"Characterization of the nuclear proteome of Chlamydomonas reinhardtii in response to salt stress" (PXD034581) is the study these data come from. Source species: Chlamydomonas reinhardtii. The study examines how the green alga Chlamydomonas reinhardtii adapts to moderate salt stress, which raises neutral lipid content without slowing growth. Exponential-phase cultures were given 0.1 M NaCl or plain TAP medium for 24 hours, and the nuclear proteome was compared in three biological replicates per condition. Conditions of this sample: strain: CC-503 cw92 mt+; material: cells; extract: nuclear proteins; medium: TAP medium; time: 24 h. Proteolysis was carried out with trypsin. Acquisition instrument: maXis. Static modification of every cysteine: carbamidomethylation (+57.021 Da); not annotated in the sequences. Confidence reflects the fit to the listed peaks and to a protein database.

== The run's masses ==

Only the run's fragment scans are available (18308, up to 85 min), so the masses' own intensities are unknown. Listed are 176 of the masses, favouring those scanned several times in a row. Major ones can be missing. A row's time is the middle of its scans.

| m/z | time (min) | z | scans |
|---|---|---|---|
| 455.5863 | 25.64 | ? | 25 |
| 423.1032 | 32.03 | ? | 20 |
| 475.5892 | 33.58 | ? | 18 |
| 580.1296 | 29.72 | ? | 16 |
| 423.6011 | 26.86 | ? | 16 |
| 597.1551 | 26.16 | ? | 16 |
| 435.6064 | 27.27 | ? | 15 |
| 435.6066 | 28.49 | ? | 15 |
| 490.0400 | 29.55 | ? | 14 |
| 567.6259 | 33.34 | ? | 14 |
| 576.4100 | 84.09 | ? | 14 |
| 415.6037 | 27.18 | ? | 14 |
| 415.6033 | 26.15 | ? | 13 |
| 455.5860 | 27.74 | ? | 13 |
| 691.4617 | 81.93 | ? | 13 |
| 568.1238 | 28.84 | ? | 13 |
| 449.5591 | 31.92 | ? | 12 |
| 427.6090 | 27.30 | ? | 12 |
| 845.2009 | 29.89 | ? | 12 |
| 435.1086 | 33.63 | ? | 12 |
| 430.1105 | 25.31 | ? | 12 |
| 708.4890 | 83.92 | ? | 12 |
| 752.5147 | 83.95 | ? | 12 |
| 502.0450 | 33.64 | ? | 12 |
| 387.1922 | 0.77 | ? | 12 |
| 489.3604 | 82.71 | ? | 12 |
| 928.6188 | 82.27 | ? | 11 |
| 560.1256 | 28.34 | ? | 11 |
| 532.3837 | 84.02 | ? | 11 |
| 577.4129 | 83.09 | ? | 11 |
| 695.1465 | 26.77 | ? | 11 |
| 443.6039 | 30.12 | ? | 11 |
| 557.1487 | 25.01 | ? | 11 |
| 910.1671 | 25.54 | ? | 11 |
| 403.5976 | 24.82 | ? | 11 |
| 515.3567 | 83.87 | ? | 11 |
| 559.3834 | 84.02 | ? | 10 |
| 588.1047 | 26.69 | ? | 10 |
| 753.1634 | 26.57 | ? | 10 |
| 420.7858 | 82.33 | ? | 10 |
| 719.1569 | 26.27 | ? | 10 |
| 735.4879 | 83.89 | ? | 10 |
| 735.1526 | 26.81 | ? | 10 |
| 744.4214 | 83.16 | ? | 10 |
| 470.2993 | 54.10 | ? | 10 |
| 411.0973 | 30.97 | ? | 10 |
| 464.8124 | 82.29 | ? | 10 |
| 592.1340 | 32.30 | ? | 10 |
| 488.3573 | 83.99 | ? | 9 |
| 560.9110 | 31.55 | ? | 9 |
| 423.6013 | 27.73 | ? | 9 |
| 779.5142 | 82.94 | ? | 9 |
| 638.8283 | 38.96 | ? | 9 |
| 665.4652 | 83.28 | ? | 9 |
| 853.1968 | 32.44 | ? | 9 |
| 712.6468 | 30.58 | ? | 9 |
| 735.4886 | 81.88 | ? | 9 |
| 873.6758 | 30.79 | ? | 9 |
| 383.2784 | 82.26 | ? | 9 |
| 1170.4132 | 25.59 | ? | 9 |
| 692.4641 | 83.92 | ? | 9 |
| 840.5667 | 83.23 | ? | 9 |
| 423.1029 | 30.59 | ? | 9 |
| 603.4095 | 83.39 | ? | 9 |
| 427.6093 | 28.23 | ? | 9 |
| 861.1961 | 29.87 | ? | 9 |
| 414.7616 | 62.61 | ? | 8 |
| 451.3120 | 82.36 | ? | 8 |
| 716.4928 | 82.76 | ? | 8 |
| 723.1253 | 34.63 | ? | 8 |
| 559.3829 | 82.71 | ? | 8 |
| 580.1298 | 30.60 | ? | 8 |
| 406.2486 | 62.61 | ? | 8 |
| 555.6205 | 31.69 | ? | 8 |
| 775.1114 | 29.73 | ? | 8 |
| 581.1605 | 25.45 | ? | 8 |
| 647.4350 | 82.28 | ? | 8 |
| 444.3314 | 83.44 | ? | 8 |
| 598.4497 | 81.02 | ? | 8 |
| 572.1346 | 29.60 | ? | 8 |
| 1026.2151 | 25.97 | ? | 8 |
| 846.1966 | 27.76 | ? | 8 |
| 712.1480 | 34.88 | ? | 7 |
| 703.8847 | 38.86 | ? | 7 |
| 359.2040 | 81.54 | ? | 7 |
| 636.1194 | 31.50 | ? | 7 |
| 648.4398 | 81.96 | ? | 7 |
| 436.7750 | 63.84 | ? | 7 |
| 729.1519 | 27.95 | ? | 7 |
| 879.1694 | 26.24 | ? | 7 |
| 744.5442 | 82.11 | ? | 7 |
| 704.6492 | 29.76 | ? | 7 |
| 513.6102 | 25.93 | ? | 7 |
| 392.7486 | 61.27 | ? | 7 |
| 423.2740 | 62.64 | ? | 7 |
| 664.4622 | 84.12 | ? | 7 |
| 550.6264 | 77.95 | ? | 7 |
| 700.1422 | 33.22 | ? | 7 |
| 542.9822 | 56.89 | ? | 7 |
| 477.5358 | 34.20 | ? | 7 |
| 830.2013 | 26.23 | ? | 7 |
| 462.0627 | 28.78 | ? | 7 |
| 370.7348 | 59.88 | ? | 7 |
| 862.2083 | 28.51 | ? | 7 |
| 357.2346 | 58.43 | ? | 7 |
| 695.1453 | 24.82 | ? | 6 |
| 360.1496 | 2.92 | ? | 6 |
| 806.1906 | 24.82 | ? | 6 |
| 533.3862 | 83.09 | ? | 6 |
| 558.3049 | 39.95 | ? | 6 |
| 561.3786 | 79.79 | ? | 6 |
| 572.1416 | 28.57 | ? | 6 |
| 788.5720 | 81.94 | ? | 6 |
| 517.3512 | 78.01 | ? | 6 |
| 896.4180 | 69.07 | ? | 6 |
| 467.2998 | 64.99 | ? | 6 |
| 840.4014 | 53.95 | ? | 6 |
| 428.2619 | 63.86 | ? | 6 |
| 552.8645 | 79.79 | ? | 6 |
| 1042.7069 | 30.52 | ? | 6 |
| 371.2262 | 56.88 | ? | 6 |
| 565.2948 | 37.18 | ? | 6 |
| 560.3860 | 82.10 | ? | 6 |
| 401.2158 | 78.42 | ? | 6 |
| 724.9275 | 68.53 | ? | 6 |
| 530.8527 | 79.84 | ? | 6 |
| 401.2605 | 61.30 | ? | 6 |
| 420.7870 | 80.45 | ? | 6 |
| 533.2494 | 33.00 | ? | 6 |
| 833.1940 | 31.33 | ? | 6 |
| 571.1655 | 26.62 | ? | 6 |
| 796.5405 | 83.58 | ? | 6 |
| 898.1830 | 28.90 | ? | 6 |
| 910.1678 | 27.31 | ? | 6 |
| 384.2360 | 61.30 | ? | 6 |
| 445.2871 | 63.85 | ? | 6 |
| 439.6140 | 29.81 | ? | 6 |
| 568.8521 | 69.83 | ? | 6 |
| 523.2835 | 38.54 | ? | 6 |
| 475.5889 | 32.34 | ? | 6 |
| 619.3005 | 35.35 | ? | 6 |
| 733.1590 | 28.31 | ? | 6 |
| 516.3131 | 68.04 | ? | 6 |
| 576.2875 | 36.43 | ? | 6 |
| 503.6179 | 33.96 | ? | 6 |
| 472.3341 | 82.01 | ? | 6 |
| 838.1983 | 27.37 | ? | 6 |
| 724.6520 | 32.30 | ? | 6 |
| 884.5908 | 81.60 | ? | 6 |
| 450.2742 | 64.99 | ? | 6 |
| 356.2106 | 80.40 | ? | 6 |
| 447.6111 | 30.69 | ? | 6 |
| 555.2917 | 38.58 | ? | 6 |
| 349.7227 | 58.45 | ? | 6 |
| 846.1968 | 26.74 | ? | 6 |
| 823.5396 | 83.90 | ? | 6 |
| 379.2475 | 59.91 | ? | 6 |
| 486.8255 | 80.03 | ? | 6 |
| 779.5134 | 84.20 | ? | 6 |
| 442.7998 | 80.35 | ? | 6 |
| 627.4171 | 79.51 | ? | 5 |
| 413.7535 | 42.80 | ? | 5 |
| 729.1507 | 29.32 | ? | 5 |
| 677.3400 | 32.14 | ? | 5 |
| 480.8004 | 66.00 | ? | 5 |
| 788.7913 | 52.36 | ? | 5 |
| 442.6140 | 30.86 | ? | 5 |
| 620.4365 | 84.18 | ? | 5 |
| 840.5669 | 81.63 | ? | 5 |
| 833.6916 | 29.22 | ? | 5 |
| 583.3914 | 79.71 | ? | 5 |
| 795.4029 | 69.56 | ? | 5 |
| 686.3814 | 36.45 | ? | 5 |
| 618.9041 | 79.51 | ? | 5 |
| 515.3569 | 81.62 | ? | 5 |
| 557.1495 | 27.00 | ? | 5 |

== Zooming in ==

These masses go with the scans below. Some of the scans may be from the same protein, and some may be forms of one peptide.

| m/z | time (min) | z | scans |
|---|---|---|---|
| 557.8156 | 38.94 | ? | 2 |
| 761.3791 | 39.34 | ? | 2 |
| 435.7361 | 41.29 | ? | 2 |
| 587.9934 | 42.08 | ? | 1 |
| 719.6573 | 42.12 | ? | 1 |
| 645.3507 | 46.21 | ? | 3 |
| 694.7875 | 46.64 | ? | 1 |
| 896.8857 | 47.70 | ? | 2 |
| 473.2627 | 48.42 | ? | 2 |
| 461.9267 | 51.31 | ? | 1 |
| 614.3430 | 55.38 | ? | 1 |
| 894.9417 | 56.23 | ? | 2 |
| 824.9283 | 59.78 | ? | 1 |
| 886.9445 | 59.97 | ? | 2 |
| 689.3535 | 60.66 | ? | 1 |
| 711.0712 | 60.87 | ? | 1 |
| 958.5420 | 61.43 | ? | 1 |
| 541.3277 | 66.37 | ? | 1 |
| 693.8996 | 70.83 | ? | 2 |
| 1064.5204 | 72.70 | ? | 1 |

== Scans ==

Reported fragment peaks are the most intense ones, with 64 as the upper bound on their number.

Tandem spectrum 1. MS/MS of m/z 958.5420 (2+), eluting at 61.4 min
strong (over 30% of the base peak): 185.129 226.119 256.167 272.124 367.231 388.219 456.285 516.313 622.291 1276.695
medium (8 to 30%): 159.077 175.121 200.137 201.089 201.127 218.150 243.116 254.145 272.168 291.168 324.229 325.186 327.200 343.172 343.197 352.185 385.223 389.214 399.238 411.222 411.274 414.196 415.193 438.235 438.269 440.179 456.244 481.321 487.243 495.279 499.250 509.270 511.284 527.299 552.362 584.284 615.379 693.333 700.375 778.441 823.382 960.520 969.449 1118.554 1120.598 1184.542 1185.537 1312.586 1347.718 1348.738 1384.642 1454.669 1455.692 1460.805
Fragment annotation: {"y3 +GSK": 291.168, "y4 +P": 388.219, "y5 +K": 516.313, "y6 +V": 615.379, "y7 +Y": 778.441, "y10 +DNI": 1120.598, "y12 +GV": 1276.695, "y13 +A": 1347.718, "y14 +L": 1460.805, "b2 +LA": 185.129, "b3 +A": 256.167, "b4 +S": 343.197, "b5 +I": 456.285, "b4-18": 325.186, "b5-18": 438.269, "internal GVD": 272.124}
Putative peptide: LAASILAGVDNIYVKPGSK
Confidence in the match: almost certain, 99%

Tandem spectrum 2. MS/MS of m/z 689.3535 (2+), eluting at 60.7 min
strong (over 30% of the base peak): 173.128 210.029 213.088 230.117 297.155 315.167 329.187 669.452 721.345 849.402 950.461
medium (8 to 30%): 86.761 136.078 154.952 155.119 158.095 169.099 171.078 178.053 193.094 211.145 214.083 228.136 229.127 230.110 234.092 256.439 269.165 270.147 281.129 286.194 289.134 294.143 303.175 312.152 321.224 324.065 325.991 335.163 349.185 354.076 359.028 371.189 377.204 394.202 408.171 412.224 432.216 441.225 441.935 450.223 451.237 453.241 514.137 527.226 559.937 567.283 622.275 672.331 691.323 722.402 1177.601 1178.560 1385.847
Fragment annotation: {"y5": 622.275, "y6 +V": 721.345, "y7 +Q": 849.402, "y8 +T": 950.461, "y10 +NL": 1177.601, "b3 +VTN": 315.167, "y1-17": 158.095, "y2-17": 289.134, "b3-18": 297.155, "a2": 173.128}
Putative peptide: VTNLTQVMNAMR
Confidence in the match: almost certain, 99%

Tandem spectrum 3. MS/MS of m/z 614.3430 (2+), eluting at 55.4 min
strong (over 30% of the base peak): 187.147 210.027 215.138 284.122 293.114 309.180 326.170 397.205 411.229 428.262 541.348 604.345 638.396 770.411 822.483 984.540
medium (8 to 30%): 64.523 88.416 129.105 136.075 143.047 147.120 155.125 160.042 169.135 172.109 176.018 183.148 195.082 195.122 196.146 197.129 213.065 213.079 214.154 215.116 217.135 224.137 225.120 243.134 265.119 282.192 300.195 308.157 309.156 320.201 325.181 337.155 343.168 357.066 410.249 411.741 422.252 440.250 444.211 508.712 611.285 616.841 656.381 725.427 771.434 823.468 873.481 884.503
Fragment annotation: {"y5": 541.348, "y6 +P": 638.396, "y7 +S": 725.427, "y8 +P": 822.483, "y8^2": 411.741, "b2 +YE": 293.114, "a2": 265.119, "immonium Y": 136.075}
Putative peptide: YELPSPPVAVR
Confidence in the match: highly likely, 90%

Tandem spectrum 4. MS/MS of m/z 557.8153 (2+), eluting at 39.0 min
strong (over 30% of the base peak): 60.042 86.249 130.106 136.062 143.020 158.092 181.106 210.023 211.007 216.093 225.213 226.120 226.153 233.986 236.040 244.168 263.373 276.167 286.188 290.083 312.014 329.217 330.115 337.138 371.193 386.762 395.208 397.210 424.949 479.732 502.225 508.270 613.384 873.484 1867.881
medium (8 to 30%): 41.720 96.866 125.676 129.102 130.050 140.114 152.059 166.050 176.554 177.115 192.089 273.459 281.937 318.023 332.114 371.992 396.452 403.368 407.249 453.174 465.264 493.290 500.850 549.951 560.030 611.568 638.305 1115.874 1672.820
Fragment annotation: {"y2 +PK": 244.168, "y7": 873.484, "b3 +LQE": 371.193, "b4 +M": 502.225, "y1-18": 129.102, "y2-18": 226.153}
Putative peptide: LQEMQLKPK
Confidence in the match: highly likely, 90%

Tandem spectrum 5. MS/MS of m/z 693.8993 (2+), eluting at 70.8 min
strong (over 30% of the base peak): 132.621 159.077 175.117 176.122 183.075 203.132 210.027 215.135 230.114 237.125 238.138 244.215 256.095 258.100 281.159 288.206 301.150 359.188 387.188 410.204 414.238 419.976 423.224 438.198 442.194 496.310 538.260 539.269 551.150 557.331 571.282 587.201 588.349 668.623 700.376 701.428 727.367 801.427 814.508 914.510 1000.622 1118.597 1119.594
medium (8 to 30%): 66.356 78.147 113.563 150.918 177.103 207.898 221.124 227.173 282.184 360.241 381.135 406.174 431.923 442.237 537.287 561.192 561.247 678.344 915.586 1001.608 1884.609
Fragment annotation: {"y1 +R": 175.117, "y2 +I": 288.206, "y5 +TQA": 588.349, "y6 +L": 701.428, "y7 +L": 814.508, "y9 +SV": 1000.622, "b4": 387.188, "b3-18": 256.095, "a2": 159.077, "internal TQA": 301.150, "internal LTQA": 414.238}
Putative peptide: ADSLSVLLTQAIR
Confidence in the match: almost certain, 98%

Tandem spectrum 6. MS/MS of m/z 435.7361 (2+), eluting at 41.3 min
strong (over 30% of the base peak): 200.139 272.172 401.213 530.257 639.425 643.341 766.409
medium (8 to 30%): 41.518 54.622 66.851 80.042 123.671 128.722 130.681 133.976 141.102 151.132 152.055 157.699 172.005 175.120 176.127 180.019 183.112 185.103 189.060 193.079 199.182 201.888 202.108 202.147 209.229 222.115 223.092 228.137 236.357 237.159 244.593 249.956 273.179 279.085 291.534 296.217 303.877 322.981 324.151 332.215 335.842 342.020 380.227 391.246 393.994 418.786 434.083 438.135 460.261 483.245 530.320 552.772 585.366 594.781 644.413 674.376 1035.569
Fragment annotation: {"y1 +R": 175.120, "y2 +P": 272.172, "y3 +E": 401.213, "y4 +E": 530.257, "y5 +I": 643.341, "b2 +NL": 228.137, "a2": 200.139}
Putative peptide: NLIEEPR
Confidence in the match: almost certain, 98%

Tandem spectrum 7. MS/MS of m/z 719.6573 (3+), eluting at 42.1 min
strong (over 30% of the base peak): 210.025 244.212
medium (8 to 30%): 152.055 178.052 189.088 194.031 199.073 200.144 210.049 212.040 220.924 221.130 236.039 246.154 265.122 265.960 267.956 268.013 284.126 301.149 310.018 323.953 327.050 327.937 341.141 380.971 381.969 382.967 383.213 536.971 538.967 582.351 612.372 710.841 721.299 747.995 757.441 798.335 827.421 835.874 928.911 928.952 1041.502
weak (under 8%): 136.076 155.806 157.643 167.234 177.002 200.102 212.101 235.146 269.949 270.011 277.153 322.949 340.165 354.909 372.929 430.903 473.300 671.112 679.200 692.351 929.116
Fragment annotation: {"y2 +AR": 246.154, "y3 +H": 383.213, "y9": 1041.502, "y14^2": 835.874, "y16^2 +GE": 928.911, "b3 +AGA": 200.102, "b4 +T": 301.149, "immonium Y": 136.076}
Putative peptide: AGATGESYTFMSQEDAKHAR
Confidence in the match: highly likely, 90%

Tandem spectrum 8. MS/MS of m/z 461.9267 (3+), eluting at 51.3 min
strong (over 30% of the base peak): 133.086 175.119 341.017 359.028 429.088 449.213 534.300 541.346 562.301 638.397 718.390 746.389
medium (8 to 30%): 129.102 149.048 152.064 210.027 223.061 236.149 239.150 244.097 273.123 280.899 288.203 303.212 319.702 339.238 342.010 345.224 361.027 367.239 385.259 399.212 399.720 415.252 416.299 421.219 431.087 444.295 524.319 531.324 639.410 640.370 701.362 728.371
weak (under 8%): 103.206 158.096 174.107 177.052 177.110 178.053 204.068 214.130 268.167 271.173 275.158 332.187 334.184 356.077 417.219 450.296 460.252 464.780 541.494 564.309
Fragment annotation: {"y1 +R": 175.119, "y3 +AV": 345.224, "y4 +V": 444.295, "y5 +P": 541.346, "y5^2": 271.173, "y6 +P": 638.397, "y6^2": 319.702, "b3 +RYE": 449.213, "b4 +L": 562.301, "b6 +PS": 746.389, "y1-17": 158.096, "y5-17": 524.319, "b6-18": 728.371, "a3": 421.219, "a4": 534.300, "a6": 718.390, "internal PVA": 268.167}
Putative peptide: RYELPSPPVAVR
Confidence in the match: almost certain, 99%

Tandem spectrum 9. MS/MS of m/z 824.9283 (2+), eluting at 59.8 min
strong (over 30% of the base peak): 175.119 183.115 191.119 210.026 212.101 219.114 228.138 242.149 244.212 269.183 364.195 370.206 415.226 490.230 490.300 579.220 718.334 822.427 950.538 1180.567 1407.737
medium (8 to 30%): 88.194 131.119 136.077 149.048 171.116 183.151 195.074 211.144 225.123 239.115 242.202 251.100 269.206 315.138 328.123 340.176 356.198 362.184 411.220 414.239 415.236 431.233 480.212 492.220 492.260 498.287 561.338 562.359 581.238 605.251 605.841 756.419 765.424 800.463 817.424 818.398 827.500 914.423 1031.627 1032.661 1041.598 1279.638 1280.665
Fragment annotation: {"y1 +R": 175.119, "y4 +EAD": 490.230, "y5 +D": 605.251, "y6 +L": 718.334, "y10": 1180.567, "y11 +V": 1279.638, "y12 +Q": 1407.737, "b2 +LQ": 242.149, "b3 +Q": 370.206, "b2-17": 225.123, "immonium Y": 136.077}
Putative peptide: LQQVSYLVLDEADR
Confidence in the match: almost certain, 99%

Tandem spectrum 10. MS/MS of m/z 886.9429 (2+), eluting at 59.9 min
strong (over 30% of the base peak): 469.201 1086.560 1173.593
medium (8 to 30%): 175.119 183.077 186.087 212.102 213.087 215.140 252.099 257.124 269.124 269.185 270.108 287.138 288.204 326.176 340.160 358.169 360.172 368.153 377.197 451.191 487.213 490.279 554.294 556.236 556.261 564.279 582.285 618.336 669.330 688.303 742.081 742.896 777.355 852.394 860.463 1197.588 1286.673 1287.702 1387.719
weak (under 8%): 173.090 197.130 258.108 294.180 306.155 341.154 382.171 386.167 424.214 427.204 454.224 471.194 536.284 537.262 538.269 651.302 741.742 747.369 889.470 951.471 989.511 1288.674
Fragment annotation: {"y1 +R": 175.119, "y2 +M": 306.155, "y3 +A": 377.197, "y4 +L": 490.279, "y5 +Q": 618.336, "y7 +LE": 860.463, "y8 +E": 989.511, "y9 +P": 1086.560, "y10 +S": 1173.593, "y11 +I": 1286.673, "y12 +T": 1387.719, "b3 +EAG": 258.108, "b4 +Q": 386.167, "b5 +T": 487.213, "y3-17": 360.172, "b2-18": 183.077, "b4-18": 368.153, "b5-18": 469.201, "b6-18": 582.285, "a2": 173.090, "a4": 358.169, "internal GQ": 186.087, "internal TI-18": 197.130, "internal TI": 215.140, "internal AGQ": 257.124}
Putative peptide: EAGQTISPELEQLAMR
Confidence in the match: almost certain, 99%

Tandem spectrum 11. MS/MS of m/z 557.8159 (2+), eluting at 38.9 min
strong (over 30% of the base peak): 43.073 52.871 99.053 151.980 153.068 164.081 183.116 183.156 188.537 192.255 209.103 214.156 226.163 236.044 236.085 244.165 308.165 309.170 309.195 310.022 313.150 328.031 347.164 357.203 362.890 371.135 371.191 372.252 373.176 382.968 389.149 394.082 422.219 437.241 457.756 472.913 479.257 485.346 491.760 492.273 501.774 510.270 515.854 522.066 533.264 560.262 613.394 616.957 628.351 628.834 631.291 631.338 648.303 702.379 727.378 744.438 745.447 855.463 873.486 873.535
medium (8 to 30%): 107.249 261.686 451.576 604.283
The same precursor as scan 4 and at about the same time. The peaks in common include scan 4's b3, y2 and y7.
Fragment annotation: {"y2 +PK": 244.165, "y4 +LK": 485.346, "y5 +Q": 613.394, "y6 +M": 744.438, "y7 +E": 873.486, "y7^2": 437.241, "b3 +LQE": 371.191, "y7-18": 855.463, "y8-18^2": 492.273, "a2": 214.156}
Putative peptide: LQEMQLKPK
Confidence in the match: highly likely, 95%

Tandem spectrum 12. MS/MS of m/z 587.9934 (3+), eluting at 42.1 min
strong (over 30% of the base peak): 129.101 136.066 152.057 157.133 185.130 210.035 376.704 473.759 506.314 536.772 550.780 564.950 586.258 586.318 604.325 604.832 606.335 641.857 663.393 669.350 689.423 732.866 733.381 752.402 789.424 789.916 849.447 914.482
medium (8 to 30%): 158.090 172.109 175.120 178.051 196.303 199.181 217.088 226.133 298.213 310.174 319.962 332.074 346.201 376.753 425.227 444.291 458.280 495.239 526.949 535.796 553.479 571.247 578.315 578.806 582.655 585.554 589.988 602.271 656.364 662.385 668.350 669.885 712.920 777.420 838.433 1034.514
Fragment annotation: {"y1 +R": 175.120, "y4 +FIA": 506.314, "y7 +DGV": 777.420, "y8 +H": 914.482, "y9^2 +R": 535.796, "y10^2 +H": 604.325, "y11^2 +Q": 668.350, "y12^2 +E": 732.866, "y13^2 +I": 789.424, "b2 +AI": 185.130, "b3 +I": 298.213, "b9^2": 550.780, "y1-17": 158.090, "a2": 157.133, "y10^2 iso1": 604.832}
Putative peptide: AIIEQHRHDGVFIAR
Confidence in the match: highly likely, 90%

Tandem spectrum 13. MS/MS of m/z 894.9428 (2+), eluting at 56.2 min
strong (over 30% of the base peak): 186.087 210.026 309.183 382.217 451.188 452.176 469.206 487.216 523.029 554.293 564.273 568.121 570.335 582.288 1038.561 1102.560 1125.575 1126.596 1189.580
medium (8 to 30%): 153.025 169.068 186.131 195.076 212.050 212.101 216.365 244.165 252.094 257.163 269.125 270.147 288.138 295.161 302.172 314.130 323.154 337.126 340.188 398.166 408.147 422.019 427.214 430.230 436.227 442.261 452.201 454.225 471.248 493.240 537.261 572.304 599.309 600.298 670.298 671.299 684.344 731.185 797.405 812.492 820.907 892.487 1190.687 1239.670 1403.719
Compared with scan 10, the neutral mass is about 16.00 Da heavier. Recurring here: that scan's b5. Shifted by that mass: scan 10's y9 to 1102.560, y10 to 1189.580, y12 to 1403.719.
Fragment annotation: {"y9": 1102.560, "y10 +S": 1189.580, "y12 +TI": 1403.719, "b5": 487.216, "b6 +I": 600.298, "y5-64": 570.335, "y9-64": 1038.561, "b5-18": 469.206, "b6-18": 582.288, "b7-17": 670.298, "a6": 572.304}
Putative peptide: EAGQTISPELEQLAM[+15.9949]R
Confidence in the match: highly likely, 90%

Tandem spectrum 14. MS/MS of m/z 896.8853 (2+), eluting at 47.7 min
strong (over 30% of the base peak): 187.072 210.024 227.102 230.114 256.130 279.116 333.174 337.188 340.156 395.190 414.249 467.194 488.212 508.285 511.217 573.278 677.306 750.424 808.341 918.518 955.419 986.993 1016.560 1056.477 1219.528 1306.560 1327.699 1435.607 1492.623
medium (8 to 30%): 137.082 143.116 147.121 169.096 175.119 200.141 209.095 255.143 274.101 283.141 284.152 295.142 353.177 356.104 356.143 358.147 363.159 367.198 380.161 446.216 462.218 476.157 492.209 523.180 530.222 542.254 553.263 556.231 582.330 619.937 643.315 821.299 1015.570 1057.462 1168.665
Fragment annotation: {"y3 +DAK": 333.174, "y4 +E": 462.218, "y6 +SQ": 677.306, "y7 +M": 808.341, "y8 +F": 955.419, "y9 +T": 1056.477, "y10 +Y": 1219.528, "y11 +S": 1306.560, "y12 +E": 1435.607, "y13 +G": 1492.623, "y2-18": 200.141, "b4-18": 283.141, "b5-18": 340.156, "b7-18": 556.231, "internal GAT": 230.114, "internal GES": 274.101, "internal TFM": 380.161, "internal TFMS": 467.194}
Putative peptide: AGATGESYTFMSQEDAK
Confidence in the match: almost certain, 99%

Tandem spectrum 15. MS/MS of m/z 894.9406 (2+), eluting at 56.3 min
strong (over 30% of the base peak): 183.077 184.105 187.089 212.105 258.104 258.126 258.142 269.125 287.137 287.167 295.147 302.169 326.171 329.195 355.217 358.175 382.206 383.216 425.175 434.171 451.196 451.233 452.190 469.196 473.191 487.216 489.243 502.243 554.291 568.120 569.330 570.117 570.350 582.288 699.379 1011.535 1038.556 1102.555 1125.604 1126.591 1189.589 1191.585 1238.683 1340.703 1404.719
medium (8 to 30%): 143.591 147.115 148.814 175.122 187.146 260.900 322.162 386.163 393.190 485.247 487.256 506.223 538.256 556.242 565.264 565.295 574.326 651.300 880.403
Same precursor as scan 13 and at about the same time. Shared peaks include scan 13's b5, y9 and y10.
Fragment annotation: {"y1 +R": 175.122, "y3 +AM[+15.9949]": 393.190, "y9": 1102.555, "y10 +S": 1189.589, "b3 +EAG": 258.104, "b4 +Q": 386.163, "b5 +T": 487.216, "y3-64": 329.195, "y4-17": 489.243, "y6-64": 699.379, "y9-64": 1038.556, "b2-18": 183.077, "b5-18": 469.196, "b6-18": 582.288, "internal GQT-18": 269.125, "internal GQT": 287.137, "internal TIS": 302.169}
Putative peptide: EAGQTISPELEQLAM[+15.9949]R
Confidence in the match: highly likely, 90%

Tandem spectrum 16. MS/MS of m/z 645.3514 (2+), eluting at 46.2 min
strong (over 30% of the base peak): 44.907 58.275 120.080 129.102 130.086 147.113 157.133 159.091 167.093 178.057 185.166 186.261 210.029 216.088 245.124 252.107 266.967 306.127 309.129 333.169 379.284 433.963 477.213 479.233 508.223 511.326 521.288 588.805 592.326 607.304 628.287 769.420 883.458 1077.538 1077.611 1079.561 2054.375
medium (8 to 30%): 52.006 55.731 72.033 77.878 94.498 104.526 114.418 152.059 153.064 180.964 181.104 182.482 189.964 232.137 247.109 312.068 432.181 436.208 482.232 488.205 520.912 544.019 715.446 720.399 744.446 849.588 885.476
Fragment annotation: {"y1 +K": 147.113, "y6": 769.420, "y9 +GHN": 1077.538, "y10^2 +V": 588.805, "b5": 521.288, "b6 +A": 592.326, "b8 +QY": 883.458, "y1-18": 129.102, "y1-17": 130.086, "a2": 185.166, "internal NAQY": 477.213, "immonium F": 120.080}
Putative peptide: IVGHNAQYFLK
Confidence in the match: almost certain, 99%

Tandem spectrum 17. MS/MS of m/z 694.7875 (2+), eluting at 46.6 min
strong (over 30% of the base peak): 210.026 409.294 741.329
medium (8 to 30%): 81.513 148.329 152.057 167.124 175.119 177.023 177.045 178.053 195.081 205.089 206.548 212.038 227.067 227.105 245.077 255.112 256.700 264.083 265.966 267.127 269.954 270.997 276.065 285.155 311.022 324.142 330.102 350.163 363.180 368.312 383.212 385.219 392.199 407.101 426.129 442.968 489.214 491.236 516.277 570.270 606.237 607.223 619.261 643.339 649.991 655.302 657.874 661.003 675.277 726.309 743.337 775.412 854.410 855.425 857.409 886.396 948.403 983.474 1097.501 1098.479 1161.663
Fragment annotation: {"y1 +R": 175.119, "y3 +MG": 363.180, "y4 +Q": 491.236, "y6 +SY": 741.329, "y7 +L": 854.410, "y9 +DQ": 1097.501, "b3 +MCD": 407.101, "a2": 264.083}
Putative peptide: MCDQLSYQMGR
Confidence in the match: almost certain, 99%

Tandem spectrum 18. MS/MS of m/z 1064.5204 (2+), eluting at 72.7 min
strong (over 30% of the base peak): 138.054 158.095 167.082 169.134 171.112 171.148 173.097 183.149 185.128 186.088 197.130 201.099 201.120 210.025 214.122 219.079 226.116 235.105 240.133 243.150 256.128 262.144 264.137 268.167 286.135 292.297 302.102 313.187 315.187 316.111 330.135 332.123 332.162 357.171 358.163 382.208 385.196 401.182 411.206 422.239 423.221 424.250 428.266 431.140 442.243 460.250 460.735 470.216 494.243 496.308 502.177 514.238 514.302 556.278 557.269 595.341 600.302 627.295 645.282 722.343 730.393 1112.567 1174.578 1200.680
Fragment annotation: {"y4": 460.250, "y6 +FD": 722.343, "b3 +VDD": 330.135, "b6 +PSL": 627.295, "y1-17": 158.095, "y4-18": 442.243, "y5-18": 557.269}
Putative peptide: VDDPSLPSPWQALFDPTSR
Confidence in the match: about even, 60%
Lower-ranked matches: other - about even, 40%

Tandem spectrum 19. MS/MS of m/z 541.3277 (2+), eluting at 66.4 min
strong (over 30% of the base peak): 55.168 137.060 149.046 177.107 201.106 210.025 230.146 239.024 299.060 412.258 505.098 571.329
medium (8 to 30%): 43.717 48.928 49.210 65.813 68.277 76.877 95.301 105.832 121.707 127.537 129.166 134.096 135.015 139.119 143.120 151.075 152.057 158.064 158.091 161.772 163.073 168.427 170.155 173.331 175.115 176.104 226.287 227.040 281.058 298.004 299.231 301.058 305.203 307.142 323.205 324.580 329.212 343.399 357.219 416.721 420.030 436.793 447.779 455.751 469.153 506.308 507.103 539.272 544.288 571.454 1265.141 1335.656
Fragment annotation: {"y4": 571.329, "b4": 412.258, "y1-17": 158.091, "a2": 143.120}
Putative peptide: AVQLVPWIR
Confidence in the match: highly likely, 90%

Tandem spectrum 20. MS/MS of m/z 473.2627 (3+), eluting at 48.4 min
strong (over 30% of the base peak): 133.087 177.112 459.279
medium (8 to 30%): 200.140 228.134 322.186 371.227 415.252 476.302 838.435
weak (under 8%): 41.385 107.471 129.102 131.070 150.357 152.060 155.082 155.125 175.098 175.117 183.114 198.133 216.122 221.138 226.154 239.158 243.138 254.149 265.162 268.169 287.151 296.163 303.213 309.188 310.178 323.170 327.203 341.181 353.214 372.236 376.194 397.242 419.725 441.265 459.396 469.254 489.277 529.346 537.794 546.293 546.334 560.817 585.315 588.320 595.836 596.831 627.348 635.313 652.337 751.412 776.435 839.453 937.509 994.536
Fragment annotation: {"y1 +R": 175.117, "y2 +K": 303.213, "y4 +GE": 489.277, "y5 +Y": 652.337, "y6 +V": 751.412, "y7 +S": 838.435, "y7^2": 419.725, "y8 +V": 937.509, "y8^2": 469.254, "y9 +G": 994.536, "y10^2 +P": 546.293, "y11^2 +V": 595.836, "b2 +NL": 228.134, "b3 +V": 327.203, "y5-17": 635.313, "b3-18": 309.188, "b3-17": 310.178, "a2": 200.140, "internal VPG": 254.149, "internal PGVS": 341.181}
Putative peptide: NLVPGVSVYGEKR
Confidence in the match: almost certain, 99%

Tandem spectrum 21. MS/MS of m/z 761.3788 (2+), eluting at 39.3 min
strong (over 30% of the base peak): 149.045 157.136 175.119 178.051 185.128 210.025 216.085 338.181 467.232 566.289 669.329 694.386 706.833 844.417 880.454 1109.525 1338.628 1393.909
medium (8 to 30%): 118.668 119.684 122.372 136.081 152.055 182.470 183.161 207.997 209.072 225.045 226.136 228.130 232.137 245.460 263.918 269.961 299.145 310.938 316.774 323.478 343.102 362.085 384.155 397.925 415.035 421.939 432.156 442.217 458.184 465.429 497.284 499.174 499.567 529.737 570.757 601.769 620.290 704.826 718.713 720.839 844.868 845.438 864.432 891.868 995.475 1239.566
Fragment annotation: {"y1 +R": 175.119, "y2 +Y": 338.181, "y3 +E": 467.232, "y4 +V": 566.289, "y5 +K": 694.386, "y7 +GE": 880.454, "y8 +D": 995.475, "y9 +N": 1109.525, "y11^2 +VE": 669.329, "y12^2 +A": 704.826, "b2 +IA": 185.128, "a2": 157.136, "internal VEND": 458.184}
Putative peptide: IAVENDGEKVEYR
Confidence in the match: almost certain, 99%

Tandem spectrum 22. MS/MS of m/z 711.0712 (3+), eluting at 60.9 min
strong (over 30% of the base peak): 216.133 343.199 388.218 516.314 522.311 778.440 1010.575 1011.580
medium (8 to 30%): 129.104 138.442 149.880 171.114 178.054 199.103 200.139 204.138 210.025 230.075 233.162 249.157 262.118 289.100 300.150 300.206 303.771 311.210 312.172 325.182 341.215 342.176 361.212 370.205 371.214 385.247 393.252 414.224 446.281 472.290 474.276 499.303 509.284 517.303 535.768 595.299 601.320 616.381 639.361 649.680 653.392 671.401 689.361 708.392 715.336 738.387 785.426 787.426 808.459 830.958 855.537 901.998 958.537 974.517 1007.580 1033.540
Against scan 1, this peptide measures about 215.12 Da heavier. Recurring here: that scan's y4, y5 and y7. Moved by the same mass: that scan's b5 to 671.401 (b7 here).
Fragment annotation: {"y4": 388.218, "y5 +K": 516.314, "y7 +YV": 778.440, "y16^2": 830.958, "y18^2 +AA": 901.998, "y19^2 +L": 958.537, "y19^3": 639.361, "b2 +SK": 216.133, "b7": 671.401, "b9 +LA": 855.537, "b16^2": 808.459, "y4-18": 370.205, "y11-18^2": 601.320, "b2-17": 199.103, "b3-18": 311.210, "b7-18": 653.392, "internal LAGV": 341.215}
Putative peptide: SKLAASILAGVDNIYVKPGSK
Confidence in the match: highly likely, 90%

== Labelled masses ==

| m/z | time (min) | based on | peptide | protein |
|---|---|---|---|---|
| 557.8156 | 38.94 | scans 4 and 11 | LQEMQLKPK | rRNA 2'-O-methyltransferase fibrillarin (A8IA86) |
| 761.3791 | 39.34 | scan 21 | IAVENDGEKVEYR | rRNA 2'-O-methyltransferase fibrillarin (A8IA86) |
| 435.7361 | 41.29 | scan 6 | NLIEEPR | CREG-like beta-barrel domain-containing protein (A8J605) |
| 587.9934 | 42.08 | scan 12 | AIIEQHRHDGVFIAR | rRNA 2'-O-methyltransferase fibrillarin (A8IA86) |
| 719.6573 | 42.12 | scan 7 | AGATGESYTFMSQEDAKHAR | RNA helicase (A0A2K3E652) |
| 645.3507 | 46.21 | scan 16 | IVGHNAQYFLK | rRNA 2'-O-methyltransferase fibrillarin (A8IA86) |
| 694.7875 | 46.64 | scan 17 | MCDQLSYQMGR | RNA helicase (A0A2K3E652) |
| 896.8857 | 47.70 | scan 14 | AGATGESYTFMSQEDAK | RNA helicase (A0A2K3E652) |
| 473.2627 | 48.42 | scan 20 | NLVPGVSVYGEKR | rRNA 2'-O-methyltransferase fibrillarin (A8IA86) |
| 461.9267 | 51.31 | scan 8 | RYELPSPPVAVR | CREG-like beta-barrel domain-containing protein (A8J605) |
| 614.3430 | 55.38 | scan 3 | YELPSPPVAVR | CREG-like beta-barrel domain-containing protein (A8J605) |
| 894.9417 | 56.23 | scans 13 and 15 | EAGQTISPELEQLAM[+15.9949]R | RNA helicase (A0A2K3E652) |
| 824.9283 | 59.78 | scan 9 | LQQVSYLVLDEADR | RNA helicase (A0A2K3E652) |
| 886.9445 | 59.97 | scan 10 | EAGQTISPELEQLAMR | RNA helicase (A0A2K3E652) |
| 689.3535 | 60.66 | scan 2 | VTNLTQVMNAMR | CREG-like beta-barrel domain-containing protein (A8J605) |
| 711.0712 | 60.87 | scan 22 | SKLAASILAGVDNIYVKPGSK | rRNA 2'-O-methyltransferase fibrillarin (A8IA86) |
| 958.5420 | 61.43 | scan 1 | LAASILAGVDNIYVKPGSK | rRNA 2'-O-methyltransferase fibrillarin (A8IA86) |
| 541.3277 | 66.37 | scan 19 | AVQLVPWIR | Small-subunit processome Utp12 domain-containing protein (A0A2K3D5C1) |
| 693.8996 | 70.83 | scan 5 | ADSLSVLLTQAIR | Small-subunit processome Utp12 domain-containing protein (A0A2K3D5C1) |
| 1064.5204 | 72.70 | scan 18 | VDDPSLPSPWQALFDPTSR (uncertain) | RNA helicase (A0A2K3E652), if the peptide is right |

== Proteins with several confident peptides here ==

- Scans 1, 4, 11, 12, 16, 20, 21 and 22: 7 peptides of rRNA 2'-O-methyltransferase fibrillarin (CHLRE_02g077300v5, A8IA86). These scans cover residues 80-94, 104-129, 136-156, 239-249 and 280-288 of its 315 residues.
- Scans 2, 3, 6 and 8: 4 peptides of CREG-like beta-barrel domain-containing protein (CHLRE_12g520200v5, A8J605). These scans cover residues 112-123, 177-183 and 340-351 of its 370 residues.
- Scans 5 and 19: 2 peptides of Small-subunit processome Utp12 domain-containing protein (CHLRE_12g538500v5, A0A2K3D5C1). These scans cover residues 518-530 and 579-587 of its 724 residues.
- Scans 7, 9, 10, 13, 14, 15 and 17: 5 peptides of RNA helicase (CHLRE_01g021600v5, A0A2K3E652). These scans cover residues 269-282, 385-395, 466-485 and 493-508 of its 623 residues. Scan 18 may belong here too.